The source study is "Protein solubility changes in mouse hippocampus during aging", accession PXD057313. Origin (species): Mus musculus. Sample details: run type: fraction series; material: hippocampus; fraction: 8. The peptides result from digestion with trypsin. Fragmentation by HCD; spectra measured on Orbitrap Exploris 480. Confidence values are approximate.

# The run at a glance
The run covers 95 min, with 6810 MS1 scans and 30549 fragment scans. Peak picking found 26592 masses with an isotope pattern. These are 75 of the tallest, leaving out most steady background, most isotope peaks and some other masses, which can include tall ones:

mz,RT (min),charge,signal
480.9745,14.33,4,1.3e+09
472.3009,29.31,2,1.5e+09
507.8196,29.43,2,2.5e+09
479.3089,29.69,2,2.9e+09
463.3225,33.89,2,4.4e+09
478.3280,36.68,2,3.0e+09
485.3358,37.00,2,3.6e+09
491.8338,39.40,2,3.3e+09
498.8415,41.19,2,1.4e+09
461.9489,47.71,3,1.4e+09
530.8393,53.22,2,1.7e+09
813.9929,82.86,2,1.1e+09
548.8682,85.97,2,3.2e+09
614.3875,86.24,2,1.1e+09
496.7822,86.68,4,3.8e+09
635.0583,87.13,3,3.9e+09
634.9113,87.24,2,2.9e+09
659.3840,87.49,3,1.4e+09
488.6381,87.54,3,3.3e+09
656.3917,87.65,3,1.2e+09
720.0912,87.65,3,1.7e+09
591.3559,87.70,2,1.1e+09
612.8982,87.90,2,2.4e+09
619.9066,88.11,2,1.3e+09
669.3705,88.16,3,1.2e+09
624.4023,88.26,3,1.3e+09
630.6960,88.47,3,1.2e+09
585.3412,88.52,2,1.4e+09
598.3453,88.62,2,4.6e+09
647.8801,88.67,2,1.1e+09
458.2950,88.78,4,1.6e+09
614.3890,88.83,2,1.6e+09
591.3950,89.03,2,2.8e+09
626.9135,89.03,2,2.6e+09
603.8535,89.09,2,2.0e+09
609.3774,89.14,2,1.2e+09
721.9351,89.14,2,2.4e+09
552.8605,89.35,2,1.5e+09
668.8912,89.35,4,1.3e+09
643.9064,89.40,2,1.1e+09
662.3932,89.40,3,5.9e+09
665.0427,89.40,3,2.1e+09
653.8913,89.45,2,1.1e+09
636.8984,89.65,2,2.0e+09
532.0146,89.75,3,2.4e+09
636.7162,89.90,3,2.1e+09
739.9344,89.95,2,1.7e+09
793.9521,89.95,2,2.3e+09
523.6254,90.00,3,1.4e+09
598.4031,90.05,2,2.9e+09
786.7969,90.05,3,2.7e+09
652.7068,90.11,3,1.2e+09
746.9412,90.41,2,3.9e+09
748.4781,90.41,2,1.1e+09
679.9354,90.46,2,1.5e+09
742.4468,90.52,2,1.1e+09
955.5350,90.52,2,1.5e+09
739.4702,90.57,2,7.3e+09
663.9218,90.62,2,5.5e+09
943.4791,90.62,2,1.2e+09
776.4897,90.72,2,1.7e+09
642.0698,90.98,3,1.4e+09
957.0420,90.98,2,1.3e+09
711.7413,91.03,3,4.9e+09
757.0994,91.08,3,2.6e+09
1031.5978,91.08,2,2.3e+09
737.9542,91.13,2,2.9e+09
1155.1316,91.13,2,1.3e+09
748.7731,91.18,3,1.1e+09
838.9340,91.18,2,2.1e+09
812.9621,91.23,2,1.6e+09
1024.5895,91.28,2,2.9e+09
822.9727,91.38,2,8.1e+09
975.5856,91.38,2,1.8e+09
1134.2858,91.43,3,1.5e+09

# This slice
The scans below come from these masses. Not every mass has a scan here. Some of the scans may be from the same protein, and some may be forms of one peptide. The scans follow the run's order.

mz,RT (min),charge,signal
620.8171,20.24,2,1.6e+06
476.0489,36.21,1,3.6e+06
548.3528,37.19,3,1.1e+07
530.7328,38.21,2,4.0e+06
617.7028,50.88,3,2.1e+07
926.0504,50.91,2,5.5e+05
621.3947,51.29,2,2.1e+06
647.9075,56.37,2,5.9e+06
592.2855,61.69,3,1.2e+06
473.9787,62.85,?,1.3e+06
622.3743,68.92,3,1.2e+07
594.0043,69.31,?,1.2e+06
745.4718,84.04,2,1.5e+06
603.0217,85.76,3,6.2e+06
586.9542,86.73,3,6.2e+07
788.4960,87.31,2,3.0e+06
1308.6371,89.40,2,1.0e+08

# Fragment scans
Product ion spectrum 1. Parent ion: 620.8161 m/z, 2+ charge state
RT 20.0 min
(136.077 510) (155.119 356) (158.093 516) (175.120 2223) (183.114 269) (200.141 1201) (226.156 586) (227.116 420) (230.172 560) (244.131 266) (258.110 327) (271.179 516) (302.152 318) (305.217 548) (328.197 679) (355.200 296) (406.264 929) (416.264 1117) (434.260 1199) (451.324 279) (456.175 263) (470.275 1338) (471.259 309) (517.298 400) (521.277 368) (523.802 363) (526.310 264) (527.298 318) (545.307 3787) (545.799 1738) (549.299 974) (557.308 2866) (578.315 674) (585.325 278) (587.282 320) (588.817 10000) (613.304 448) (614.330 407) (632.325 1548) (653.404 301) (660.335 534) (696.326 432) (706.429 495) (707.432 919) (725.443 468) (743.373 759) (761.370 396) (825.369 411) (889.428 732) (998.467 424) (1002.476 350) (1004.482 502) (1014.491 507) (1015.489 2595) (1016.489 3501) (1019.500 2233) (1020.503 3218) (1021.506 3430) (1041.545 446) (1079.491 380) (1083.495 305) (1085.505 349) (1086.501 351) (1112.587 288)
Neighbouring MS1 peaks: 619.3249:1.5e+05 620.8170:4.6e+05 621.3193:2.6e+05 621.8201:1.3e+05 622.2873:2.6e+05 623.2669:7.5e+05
Call: [TMTpro]-EM[Oxidation]DEQIR (99%)
Source protein: Tropomyosin 3, related sequence 7 (Tpm3-rs7, D3Z2H9)
Matched peaks: y1-NH3 at 158.09, y1 at 175.12, y2-NH3 at 271.18, tag ion at 305.22, a1 at 406.26, y3 at 416.26, b1 at 434.26, b2-CH4SO at 517.30, y4-H2O at 527.30, y4 at 545.31, precursor-CH4SO++ at 588.82, b3-CH4SO at 632.33, y5 at 660.34, b3 at 696.33, y6-CH4SO at 743.37, b4-CH4SO at 761.37, b4 at 825.37, b5-CH4SO at 889.43

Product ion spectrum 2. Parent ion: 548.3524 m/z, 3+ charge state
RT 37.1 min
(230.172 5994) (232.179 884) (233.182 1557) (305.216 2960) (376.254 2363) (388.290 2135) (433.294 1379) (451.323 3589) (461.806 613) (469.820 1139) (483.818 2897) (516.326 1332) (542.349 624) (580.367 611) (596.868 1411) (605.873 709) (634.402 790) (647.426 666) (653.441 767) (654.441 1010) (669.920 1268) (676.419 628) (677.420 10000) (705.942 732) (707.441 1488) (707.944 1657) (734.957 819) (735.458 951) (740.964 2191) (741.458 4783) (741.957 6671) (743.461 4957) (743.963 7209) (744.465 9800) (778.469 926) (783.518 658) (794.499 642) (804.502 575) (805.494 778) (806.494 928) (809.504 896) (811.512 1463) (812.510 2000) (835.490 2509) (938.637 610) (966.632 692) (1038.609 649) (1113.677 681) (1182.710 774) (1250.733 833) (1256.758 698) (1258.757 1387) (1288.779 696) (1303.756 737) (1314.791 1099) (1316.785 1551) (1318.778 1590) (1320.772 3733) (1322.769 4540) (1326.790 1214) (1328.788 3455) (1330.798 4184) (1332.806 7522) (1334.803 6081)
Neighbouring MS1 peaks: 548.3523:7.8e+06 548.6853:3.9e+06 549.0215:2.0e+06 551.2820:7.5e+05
Call: [TMTpro]-AK[TMTpro]GTPEK[TMTpro] (99%)
Source protein: Synaptic vesicle glycoprotein 2B (Sv2b, Q8BG39)
Matched peaks: tag ion at 305.22, b1 at 376.25, b3++ at 433.29, y1 at 451.32, b4++ at 483.82, precursor-H2O+++ at 542.35, y2 at 580.37, b6++ at 596.87, y6++ at 634.40, y3 at 677.42, y4 at 778.47, y5 at 835.49, a4 at 938.64, b4 at 966.63

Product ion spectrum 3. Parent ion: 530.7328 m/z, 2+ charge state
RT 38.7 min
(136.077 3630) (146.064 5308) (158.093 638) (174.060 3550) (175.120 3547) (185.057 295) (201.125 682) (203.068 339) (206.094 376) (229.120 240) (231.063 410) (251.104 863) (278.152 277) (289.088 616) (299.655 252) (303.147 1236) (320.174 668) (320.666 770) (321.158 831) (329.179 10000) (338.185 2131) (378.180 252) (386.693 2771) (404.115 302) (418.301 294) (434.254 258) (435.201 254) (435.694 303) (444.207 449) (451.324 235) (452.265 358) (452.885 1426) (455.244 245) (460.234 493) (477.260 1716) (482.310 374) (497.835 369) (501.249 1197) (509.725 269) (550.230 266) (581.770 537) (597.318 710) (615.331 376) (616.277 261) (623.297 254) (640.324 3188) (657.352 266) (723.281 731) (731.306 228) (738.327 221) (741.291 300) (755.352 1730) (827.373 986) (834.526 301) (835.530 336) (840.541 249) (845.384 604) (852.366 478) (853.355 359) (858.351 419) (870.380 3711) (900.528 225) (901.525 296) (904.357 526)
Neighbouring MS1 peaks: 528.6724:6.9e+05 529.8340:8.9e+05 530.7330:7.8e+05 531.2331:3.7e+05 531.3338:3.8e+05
Call: [Acetyl]-MDDYRYR (98%)
Source protein: Synaptic vesicle glycoprotein 2B (Sv2b, Q8BG39)
Matched peaks: immonium Y at 136.08, a1 at 146.06, y1-NH3 at 158.09, b1 at 174.06, y1 at 175.12, internal DD-CO at 203.07, internal DD at 231.06, b2 at 289.09, y2-H2O at 320.17, y4-NH3++ at 320.67, y2-NH3 at 321.16, y4++ at 329.18, y2 at 338.19, y5-NH3++ at 378.18, y5++ at 386.69, b3 at 404.12, y6-H2O++ at 435.20, y6-NH3++ at 435.69, y6++ at 444.21, y3-NH3 at 477.26, internal DDYR at 550.23, y4-NH3 at 640.32, y4 at 657.35, b5 at 723.28, y5-NH3 at 755.35, y6-NH3 at 870.38

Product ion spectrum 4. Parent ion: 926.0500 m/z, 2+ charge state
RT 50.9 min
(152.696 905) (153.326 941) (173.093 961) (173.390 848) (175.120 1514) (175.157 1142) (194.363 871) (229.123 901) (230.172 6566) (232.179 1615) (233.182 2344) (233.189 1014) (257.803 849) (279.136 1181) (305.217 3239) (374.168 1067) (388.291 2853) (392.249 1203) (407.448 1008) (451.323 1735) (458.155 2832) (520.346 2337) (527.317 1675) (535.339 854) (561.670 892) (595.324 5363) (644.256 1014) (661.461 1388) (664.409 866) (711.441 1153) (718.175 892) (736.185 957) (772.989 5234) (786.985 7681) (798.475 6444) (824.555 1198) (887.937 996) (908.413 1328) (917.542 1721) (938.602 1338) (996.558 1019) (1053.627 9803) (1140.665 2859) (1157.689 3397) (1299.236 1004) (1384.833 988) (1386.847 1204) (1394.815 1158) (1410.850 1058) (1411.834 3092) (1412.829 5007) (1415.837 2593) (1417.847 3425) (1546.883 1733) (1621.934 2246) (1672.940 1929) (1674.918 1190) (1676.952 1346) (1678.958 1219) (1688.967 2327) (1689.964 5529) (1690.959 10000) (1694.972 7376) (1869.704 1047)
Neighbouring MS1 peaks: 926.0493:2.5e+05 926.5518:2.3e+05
Call: [TMTpro]-SK[TMTpro]NDSK[TMTpro]PY (95%)
Source protein: CUGBP Elav-like family member 2 (Celf2, Q9Z0H4) (or a close relative)
Matched peaks: y2 at 279.14, tag ion at 305.22, b1 at 392.25, b4++ at 527.32, y3 at 711.44, b6++ at 786.99, y4 at 798.48, b2 at 824.56, precursor-NH3++ at 917.54, b3 at 938.60, b4 at 1053.63, b5 at 1140.67

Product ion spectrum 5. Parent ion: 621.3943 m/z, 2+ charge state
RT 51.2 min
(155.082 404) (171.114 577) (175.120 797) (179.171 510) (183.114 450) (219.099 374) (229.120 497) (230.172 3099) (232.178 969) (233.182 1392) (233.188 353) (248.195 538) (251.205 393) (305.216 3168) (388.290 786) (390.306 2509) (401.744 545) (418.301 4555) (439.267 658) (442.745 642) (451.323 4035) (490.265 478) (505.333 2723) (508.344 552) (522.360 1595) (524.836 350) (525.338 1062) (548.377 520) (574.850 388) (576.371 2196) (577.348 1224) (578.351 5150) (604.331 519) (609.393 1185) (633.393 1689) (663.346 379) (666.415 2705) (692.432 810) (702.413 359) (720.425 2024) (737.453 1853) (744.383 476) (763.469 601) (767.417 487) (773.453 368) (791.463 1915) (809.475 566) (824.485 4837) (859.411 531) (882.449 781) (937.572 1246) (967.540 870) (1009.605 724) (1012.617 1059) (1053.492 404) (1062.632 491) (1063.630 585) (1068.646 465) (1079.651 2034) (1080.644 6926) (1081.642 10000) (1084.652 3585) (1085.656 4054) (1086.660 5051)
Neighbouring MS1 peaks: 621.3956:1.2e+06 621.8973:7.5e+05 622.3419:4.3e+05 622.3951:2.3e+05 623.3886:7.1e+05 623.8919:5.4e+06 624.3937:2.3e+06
Call: [TMTpro]-LSAGSAK[TMTpro] (99%)
Source protein: Microtubule-associated serine/threonine-protein kinase 4 (Mast4, Q811L6)
Matched peaks: tag ion at 305.22, a1 at 390.31, b1 at 418.30, y1 at 451.32, b2 at 505.33, y2 at 522.36, a3 at 548.38, b3 at 576.37, y3 at 609.39, b4 at 633.39, y4 at 666.42, a5 at 692.43, b5-H2O at 702.41, b5 at 720.43, y5 at 737.45, a6 at 763.47, b6-H2O at 773.45, b6 at 791.46, y6 at 824.49

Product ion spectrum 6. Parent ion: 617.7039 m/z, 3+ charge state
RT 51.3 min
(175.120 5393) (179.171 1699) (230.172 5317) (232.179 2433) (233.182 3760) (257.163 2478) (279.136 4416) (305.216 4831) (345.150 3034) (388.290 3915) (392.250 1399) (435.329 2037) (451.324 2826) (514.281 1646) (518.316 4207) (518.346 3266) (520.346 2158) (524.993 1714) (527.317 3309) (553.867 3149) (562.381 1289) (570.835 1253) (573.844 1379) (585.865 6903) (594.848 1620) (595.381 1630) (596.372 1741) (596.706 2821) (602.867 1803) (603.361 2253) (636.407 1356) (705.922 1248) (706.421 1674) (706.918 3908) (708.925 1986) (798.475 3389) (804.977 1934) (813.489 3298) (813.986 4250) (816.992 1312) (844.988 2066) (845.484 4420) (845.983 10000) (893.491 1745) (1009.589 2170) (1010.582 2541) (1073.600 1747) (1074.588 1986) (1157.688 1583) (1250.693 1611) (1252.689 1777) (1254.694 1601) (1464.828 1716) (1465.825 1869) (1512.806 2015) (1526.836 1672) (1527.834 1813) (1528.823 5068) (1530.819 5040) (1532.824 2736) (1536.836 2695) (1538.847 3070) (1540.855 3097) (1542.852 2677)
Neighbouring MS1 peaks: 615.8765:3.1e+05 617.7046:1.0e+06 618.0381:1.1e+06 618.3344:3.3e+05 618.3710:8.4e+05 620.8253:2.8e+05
Same neutral mass as scan 4, in a different charge state and at about the same time. The peaks in common include that scan's b1, b4++, y2 and y4.
Call: [TMTpro]-SK[TMTpro]NDSK[TMTpro]PY (90%)
Source protein: CUGBP Elav-like family member 2 (Celf2, Q9Z0H4) (or a close relative)
Matched peaks: y2 at 279.14, tag ion at 305.22, b1 at 392.25, y6++ at 514.28, b4-H2O++ at 518.32, b4++ at 527.32, b5++ at 570.84, y4 at 798.48

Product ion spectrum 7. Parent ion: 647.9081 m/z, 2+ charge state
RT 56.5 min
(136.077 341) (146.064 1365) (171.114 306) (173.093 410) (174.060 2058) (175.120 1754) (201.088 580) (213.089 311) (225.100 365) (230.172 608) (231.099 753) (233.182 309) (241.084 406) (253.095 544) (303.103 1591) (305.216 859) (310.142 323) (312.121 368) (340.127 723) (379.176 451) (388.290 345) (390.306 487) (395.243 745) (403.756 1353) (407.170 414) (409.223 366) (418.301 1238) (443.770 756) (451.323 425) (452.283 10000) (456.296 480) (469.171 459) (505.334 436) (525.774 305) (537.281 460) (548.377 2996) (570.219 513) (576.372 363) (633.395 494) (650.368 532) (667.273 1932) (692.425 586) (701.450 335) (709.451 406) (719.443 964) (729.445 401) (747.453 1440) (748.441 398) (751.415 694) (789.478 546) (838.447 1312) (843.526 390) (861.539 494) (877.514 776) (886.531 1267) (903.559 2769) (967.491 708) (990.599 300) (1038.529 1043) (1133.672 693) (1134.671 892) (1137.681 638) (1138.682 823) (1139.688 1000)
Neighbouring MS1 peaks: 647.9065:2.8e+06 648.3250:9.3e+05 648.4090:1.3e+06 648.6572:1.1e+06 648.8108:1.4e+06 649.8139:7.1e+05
Call: [TMTpro]-LSAGNPK[TMTpro] (90%)
Source protein: SH2 domain-containing adapter protein F (Shf, Q8CG80)
Matched peaks: tag ion at 305.22, a1 at 390.31, b1 at 418.30, y1 at 451.32, b2 at 505.33, y2 at 548.38, b3 at 576.37, b4 at 633.40, y4 at 719.44, y6 at 877.51

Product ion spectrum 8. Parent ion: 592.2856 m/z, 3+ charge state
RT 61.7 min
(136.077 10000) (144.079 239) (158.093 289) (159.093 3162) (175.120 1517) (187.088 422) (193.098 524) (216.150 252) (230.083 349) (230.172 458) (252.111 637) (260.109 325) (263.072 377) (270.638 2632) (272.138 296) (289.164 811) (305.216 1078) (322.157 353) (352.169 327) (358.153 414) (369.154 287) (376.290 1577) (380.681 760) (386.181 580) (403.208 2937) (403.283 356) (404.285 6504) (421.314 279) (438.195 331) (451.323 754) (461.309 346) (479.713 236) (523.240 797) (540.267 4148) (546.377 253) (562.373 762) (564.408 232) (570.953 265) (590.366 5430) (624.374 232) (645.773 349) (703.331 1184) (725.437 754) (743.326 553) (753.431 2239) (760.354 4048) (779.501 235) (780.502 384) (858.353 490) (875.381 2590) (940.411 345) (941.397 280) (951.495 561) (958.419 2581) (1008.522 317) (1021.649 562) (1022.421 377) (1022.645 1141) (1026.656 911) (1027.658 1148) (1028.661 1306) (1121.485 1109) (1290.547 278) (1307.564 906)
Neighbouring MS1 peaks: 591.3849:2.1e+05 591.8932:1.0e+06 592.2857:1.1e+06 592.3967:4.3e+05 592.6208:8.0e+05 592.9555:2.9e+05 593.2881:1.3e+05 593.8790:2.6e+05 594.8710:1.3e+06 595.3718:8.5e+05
Call: [TMTpro]-VWYM[Oxidation]DGYHNNR (99%)
Source protein: Noelin (Olfm1, O88998)
Matched peaks: immonium Y at 136.08, y1-NH3 at 158.09, immonium W at 159.09, y1 at 175.12, internal HN at 252.11, internal M[Oxidation]D at 263.07, y4++ at 270.64, y2-NH3 at 272.14, y2 at 289.16, tag ion at 305.22, y5++ at 352.17, internal GYH at 358.15, a1 at 376.29, y6++ at 380.68, y3-NH3 at 386.18, y3 at 403.21, b1 at 404.29, y7++ at 438.20, y4-NH3 at 523.24, y4 at 540.27, a2 at 562.37, precursor-CH4SO+++ at 570.95, b2 at 590.37, y5 at 703.33, a3 at 725.44, y6-NH3 at 743.33, b3 at 753.43, y6 at 760.35, y7-NH3 at 858.35, y7 at 875.38, b5-CH4SO at 951.50, y8-CH4SO at 958.42, b6-CH4SO at 1008.52, y8 at 1022.42, y9-CH4SO at 1121.49, y10-CH4SO at 1307.56

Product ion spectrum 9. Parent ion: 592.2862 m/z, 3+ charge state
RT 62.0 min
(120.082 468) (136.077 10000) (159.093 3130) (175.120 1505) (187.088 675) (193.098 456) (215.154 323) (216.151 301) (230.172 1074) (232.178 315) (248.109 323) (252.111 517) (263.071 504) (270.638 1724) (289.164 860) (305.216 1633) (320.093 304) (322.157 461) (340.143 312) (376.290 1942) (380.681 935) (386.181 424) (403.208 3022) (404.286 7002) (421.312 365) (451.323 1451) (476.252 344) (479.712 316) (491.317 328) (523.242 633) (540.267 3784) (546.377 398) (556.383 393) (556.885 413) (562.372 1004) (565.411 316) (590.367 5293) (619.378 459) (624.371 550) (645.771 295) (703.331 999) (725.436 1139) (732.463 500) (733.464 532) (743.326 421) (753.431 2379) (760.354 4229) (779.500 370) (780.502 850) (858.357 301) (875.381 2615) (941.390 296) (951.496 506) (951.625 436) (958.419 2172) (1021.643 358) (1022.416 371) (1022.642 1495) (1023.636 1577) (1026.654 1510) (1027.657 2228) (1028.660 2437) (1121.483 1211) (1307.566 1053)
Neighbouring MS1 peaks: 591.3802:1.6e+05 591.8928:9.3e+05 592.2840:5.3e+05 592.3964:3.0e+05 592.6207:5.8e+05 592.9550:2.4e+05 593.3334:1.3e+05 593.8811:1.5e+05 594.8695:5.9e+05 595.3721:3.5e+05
The same precursor as scan 8 and at about the same time. Shared peaks include that scan's y3, y4, y4++, y5, y6, y6++, y7 and y8.
Call: [TMTpro]-VWYM[Oxidation]DGYHNNR (99%)
Source protein: Noelin (Olfm1, O88998)
Matched peaks: immonium Y at 136.08, immonium W at 159.09, y1 at 175.12, internal HN at 252.11, internal M[Oxidation]D at 263.07, y4++ at 270.64, y2 at 289.16, tag ion at 305.22, internal M[Oxidation]DG at 320.09, a1 at 376.29, y6++ at 380.68, y3-NH3 at 386.18, y3 at 403.21, b1 at 404.29, y4-NH3 at 523.24, y4 at 540.27, a2 at 562.37, b2 at 590.37, y5 at 703.33, a3 at 725.44, y6-NH3 at 743.33, b3 at 753.43, y6 at 760.35, y7-NH3 at 858.36, y7 at 875.38, b5-CH4SO at 951.50, y8-CH4SO at 958.42, y8 at 1022.42, y9-CH4SO at 1121.48, y10-CH4SO at 1307.57

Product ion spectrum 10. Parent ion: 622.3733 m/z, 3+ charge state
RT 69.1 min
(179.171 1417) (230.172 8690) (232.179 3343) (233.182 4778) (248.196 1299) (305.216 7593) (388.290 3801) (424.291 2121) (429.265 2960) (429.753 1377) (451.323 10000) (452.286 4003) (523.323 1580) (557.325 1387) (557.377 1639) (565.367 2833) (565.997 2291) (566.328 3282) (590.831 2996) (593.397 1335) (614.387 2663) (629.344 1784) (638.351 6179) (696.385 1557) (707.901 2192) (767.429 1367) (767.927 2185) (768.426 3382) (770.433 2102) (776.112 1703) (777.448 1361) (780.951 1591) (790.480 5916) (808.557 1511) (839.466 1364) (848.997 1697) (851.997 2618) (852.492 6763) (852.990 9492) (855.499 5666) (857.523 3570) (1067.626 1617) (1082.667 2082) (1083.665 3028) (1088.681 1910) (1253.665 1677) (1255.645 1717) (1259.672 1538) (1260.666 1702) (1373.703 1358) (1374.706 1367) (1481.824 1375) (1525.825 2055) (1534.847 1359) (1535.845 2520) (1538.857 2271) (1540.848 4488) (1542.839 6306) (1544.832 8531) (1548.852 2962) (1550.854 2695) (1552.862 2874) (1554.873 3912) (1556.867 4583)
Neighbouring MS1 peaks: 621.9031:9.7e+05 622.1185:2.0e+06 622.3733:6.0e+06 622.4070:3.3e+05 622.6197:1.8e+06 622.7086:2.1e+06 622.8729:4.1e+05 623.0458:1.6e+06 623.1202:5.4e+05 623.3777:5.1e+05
Call: [TMTpro]-FADTQK[TMTpro]DK[TMTpro] (90%)
Source protein: CUGBP Elav-like family member 2 (Celf2, Q9Z0H4) (or a close relative)
Matched peaks: tag ion at 305.22, a1 at 424.29, y1 at 451.32, b1 at 452.29, b2 at 523.32, y5++ at 614.39, b3 at 638.35, b7++ at 707.90

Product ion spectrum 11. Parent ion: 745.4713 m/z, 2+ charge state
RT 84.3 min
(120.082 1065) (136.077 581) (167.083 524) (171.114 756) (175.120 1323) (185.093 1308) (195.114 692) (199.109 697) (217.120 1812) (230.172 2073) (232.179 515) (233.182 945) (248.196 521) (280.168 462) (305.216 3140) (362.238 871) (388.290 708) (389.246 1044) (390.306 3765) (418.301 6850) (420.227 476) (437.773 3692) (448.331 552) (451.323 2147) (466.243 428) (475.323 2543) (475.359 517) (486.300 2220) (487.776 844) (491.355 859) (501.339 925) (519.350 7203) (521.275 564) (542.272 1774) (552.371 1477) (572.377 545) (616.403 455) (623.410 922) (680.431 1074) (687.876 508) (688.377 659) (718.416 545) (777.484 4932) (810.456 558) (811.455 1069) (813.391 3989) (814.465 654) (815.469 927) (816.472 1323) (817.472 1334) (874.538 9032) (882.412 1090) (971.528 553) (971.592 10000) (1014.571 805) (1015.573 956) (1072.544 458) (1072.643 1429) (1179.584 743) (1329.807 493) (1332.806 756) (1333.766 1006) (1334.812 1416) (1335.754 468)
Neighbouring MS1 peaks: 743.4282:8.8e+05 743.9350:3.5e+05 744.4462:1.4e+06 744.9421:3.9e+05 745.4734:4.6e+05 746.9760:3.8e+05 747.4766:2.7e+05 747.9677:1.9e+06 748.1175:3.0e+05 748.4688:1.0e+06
Call: [TMTpro]-ITPPPGATK[TMTpro] (99%)
Source protein: Methenyltetrahydrofolate synthase domain-containing protein (Mthfsd, Q3URQ7)
Matched peaks: internal TP-CO at 171.11, internal PP at 195.11, internal TP at 199.11, tag ion at 305.22, y5++ at 389.25, a1 at 390.31, b1 at 418.30, internal PPPGA at 420.23, y6++ at 437.77, y1 at 451.32, y7++ at 486.30, a2 at 491.36, b2-H2O at 501.34, b2 at 519.35, internal PPPGAT at 521.28, y2 at 552.37, b3 at 616.40, y3 at 623.41, y4 at 680.43, y5 at 777.48, y6 at 874.54, y7 at 971.59, y8 at 1072.64

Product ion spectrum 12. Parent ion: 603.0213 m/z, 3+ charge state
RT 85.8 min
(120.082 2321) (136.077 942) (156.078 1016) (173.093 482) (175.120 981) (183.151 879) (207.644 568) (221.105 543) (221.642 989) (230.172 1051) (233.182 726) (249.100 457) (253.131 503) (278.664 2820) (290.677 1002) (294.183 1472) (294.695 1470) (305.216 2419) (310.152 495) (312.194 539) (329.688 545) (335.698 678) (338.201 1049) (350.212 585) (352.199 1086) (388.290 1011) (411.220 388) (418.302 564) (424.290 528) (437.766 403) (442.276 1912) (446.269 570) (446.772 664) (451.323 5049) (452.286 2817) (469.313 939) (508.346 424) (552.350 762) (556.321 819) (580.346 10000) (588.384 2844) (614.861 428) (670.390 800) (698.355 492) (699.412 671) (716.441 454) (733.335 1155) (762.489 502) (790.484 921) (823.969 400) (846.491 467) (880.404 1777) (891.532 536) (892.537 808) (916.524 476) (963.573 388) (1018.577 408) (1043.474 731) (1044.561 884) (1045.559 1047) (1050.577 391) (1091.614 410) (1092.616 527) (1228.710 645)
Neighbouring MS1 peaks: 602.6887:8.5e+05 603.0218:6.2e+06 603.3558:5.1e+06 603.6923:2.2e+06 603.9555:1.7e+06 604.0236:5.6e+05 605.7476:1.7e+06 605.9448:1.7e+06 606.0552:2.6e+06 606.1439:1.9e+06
Call: [TMTpro]-FQPLTAEQHK[TMTpro] (99%)
Source protein: Transmembrane protein 59-like (Tmem59l, Q7TNI2)
Matched peaks: immonium F at 120.08, internal TA at 173.09, internal PLT-H2O at 294.18, y2++ at 294.70, tag ion at 305.22, internal PLT at 312.19, y3-NH3++ at 350.21, a1 at 424.29, y1 at 451.32, b1 at 452.29, a2 at 552.35, b2 at 580.35, y2 at 588.38, y3-NH3 at 699.41, y3 at 716.44, a4 at 762.49, b4 at 790.48, b5 at 891.53, y5 at 916.52, b7 at 1091.61, b7 M+1 at 1092.62

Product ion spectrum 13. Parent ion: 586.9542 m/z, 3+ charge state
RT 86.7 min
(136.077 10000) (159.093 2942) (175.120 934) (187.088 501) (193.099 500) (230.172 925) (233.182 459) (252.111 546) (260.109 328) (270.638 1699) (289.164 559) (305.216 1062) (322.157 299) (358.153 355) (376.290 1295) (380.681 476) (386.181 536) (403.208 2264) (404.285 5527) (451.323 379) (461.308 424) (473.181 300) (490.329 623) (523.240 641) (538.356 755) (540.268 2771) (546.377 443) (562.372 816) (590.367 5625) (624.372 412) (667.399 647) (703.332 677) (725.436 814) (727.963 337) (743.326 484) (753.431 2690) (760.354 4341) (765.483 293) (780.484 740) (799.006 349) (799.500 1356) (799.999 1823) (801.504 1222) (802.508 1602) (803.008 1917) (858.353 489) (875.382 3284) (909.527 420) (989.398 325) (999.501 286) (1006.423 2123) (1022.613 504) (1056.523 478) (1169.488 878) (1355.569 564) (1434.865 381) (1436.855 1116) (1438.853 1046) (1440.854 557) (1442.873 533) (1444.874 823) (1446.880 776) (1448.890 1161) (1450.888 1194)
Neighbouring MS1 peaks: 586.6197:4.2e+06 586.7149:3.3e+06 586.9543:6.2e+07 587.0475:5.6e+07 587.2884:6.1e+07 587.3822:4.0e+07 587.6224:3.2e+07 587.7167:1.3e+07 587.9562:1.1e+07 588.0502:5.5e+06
Compared with scan 8, the neutral mass is about 15.99 Da lighter. The peaks in common include that scan's y2, y3, y4, y4++, y5, y6, y6++ and y7. Shifted by that mass: scan 8's y8 to 1006.42.
Call: [TMTpro]-VWYMDGYHNNR (99%)
Source protein: Noelin (Olfm1, O88998)
Matched peaks: immonium Y at 136.08, immonium W at 159.09, y1 at 175.12, internal HN at 252.11, y4++ at 270.64, y2 at 289.16, tag ion at 305.22, internal GYH at 358.15, a1 at 376.29, y6++ at 380.68, y3-NH3 at 386.18, y3 at 403.21, b1 at 404.29, internal DGYH at 473.18, y4-NH3 at 523.24, y4 at 540.27, a2 at 562.37, b2 at 590.37, y5 at 703.33, a3 at 725.44, y6-NH3 at 743.33, b3 at 753.43, y6 at 760.35, y7-NH3 at 858.35, y7 at 875.38, y8-NH3 at 989.40, b5 at 999.50, y8 at 1006.42, b6 at 1056.52, y9 at 1169.49, y10 at 1355.57
Another precursor seems to contribute: [TMTpro]-K[TMTpro]LELESK[TMTpro] [z=3] - y1 at 451.32, y2 at 538.36, y3 at 667.40, y4 at 780.48, y5 at 909.53, y6 at 1022.61

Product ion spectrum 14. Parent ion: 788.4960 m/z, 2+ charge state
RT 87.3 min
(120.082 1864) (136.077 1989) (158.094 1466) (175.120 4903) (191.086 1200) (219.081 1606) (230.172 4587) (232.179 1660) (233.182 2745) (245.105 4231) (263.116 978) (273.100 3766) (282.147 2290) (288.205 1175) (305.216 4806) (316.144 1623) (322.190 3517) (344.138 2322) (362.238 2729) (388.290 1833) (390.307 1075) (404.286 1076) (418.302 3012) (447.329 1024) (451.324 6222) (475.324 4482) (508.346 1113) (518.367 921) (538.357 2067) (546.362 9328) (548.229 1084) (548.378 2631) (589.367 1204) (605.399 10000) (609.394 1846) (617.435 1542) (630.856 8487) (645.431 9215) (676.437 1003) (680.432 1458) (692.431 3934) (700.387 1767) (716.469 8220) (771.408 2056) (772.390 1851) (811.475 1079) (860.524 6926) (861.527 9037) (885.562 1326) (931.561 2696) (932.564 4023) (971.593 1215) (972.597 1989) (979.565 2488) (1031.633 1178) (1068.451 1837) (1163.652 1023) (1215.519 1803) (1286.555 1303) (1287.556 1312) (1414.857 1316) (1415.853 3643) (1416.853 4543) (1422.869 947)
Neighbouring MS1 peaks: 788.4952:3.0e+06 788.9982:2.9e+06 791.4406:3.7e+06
Call: [TMTpro]-GLAVAPASPGK[TMTpro] (99%)
Source protein: NHS-like protein 3 (Nhsl3, A2A7S8)
Matched peaks: tag ion at 305.22, b1 at 362.24, a2 at 447.33, y1 at 451.32, b2 at 475.32, y2 at 508.35, a3 at 518.37, b3 at 546.36, y3 at 605.40, a4 at 617.44, b4 at 645.43, y4 at 692.43, b5 at 716.47, y6 at 860.52, y7 at 931.56, b8 at 971.59

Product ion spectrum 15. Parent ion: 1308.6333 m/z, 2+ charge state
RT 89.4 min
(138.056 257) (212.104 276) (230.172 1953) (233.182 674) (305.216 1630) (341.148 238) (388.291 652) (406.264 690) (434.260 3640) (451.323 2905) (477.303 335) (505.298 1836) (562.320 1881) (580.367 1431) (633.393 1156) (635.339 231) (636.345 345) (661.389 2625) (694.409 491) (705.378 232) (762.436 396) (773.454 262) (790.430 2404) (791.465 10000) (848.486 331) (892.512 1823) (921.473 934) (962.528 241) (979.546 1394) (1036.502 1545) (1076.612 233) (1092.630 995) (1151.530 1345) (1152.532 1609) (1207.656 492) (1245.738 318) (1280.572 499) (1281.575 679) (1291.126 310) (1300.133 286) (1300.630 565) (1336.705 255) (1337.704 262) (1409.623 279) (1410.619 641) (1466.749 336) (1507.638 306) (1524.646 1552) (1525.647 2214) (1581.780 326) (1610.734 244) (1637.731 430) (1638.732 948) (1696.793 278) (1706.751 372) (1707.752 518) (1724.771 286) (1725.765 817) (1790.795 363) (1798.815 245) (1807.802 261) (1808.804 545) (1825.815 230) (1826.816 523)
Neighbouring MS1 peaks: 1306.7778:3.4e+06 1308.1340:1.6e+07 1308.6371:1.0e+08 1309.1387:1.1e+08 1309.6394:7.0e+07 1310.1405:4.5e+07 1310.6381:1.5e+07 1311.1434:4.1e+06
Call: [TMTpro]-EAGVEMDDEEDLSTPNEK[TMTpro] (99%)
Source protein: Aspartate--tRNA ligase, cytoplasmic (Dars1, Q922B2)
Matched peaks: internal PN at 212.10, tag ion at 305.22, internal PNE at 341.15, a1 at 406.26, b1 at 434.26, y1 at 451.32, a2 at 477.30, b2 at 505.30, b3 at 562.32, y2 at 580.37, a4 at 633.39, b4 at 661.39, y3 at 694.41, a5 at 762.44, y4-H2O at 773.45, b5 at 790.43, y4 at 791.47, y5 at 892.51, b6 at 921.47, y6-NH3 at 962.53, y6 at 979.55, b7 at 1036.50, y7 at 1092.63, b8 at 1151.53, b8 M+1 at 1152.53, y8 at 1207.66, b9 at 1280.57, b9 M+1 at 1281.58, precursor-NH3++ at 1300.13, precursor-NH3++ M+1 at 1300.63, y9 at 1336.71, y9 M+1 at 1337.70, b10 at 1409.62, b11 at 1524.65, b11 M+1 at 1525.65, b12 at 1637.73, b13-H2O at 1706.75, b13-H2O M+1 at 1707.75, b13 at 1724.77, b14-H2O at 1807.80, b14-H2O M+1 at 1808.80, b14 at 1825.82

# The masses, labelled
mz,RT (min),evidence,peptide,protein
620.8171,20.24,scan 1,[TMTpro]-EM[Oxidation]DEQIR,Tpm3-rs7
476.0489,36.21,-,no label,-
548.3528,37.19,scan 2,[TMTpro]-AK[TMTpro]GTPEK[TMTpro],Sv2b
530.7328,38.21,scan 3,[Acetyl]-MDDYRYR,Sv2b
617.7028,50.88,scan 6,[TMTpro]-SK[TMTpro]NDSK[TMTpro]PY,Celf2 (or a close relative)
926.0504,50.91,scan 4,[TMTpro]-SK[TMTpro]NDSK[TMTpro]PY,Celf2 (or a close relative)
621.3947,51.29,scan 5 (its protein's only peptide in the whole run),[TMTpro]-LSAGSAK[TMTpro],Mast4 (rests on one peptide)
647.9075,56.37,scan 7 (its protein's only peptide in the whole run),[TMTpro]-LSAGNPK[TMTpro],Shf (rests on one peptide)
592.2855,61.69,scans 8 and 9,[TMTpro]-VWYM[Oxidation]DGYHNNR,Olfm1
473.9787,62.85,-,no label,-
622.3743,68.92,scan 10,[TMTpro]-FADTQK[TMTpro]DK[TMTpro],Celf2 (or a close relative)
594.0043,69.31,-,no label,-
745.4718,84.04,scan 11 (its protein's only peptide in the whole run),[TMTpro]-ITPPPGATK[TMTpro],Mthfsd (rests on one peptide)
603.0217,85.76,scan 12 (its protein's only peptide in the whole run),[TMTpro]-FQPLTAEQHK[TMTpro],Tmem59l (rests on one peptide)
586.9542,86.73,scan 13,[TMTpro]-VWYMDGYHNNR,Olfm1
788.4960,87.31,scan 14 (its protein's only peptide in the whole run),[TMTpro]-GLAVAPASPGK[TMTpro],Nhsl3 (rests on one peptide)
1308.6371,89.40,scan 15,[TMTpro]-EAGVEMDDEEDLSTPNEK[TMTpro],Dars1

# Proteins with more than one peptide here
- Scans 2 and 3: 2 peptides of Synaptic vesicle glycoprotein 2B (Sv2b, Q8BG39). These scans cover residues 1-7 and 327-333 of its 683 residues.
- Scans 4, 6 and 10: 2 peptides of CUGBP Elav-like family member 2 (Celf2, Q9Z0H4). These scans cover residues 209-216 and 501-508 of its 508 residues. Each could also come from a close relative.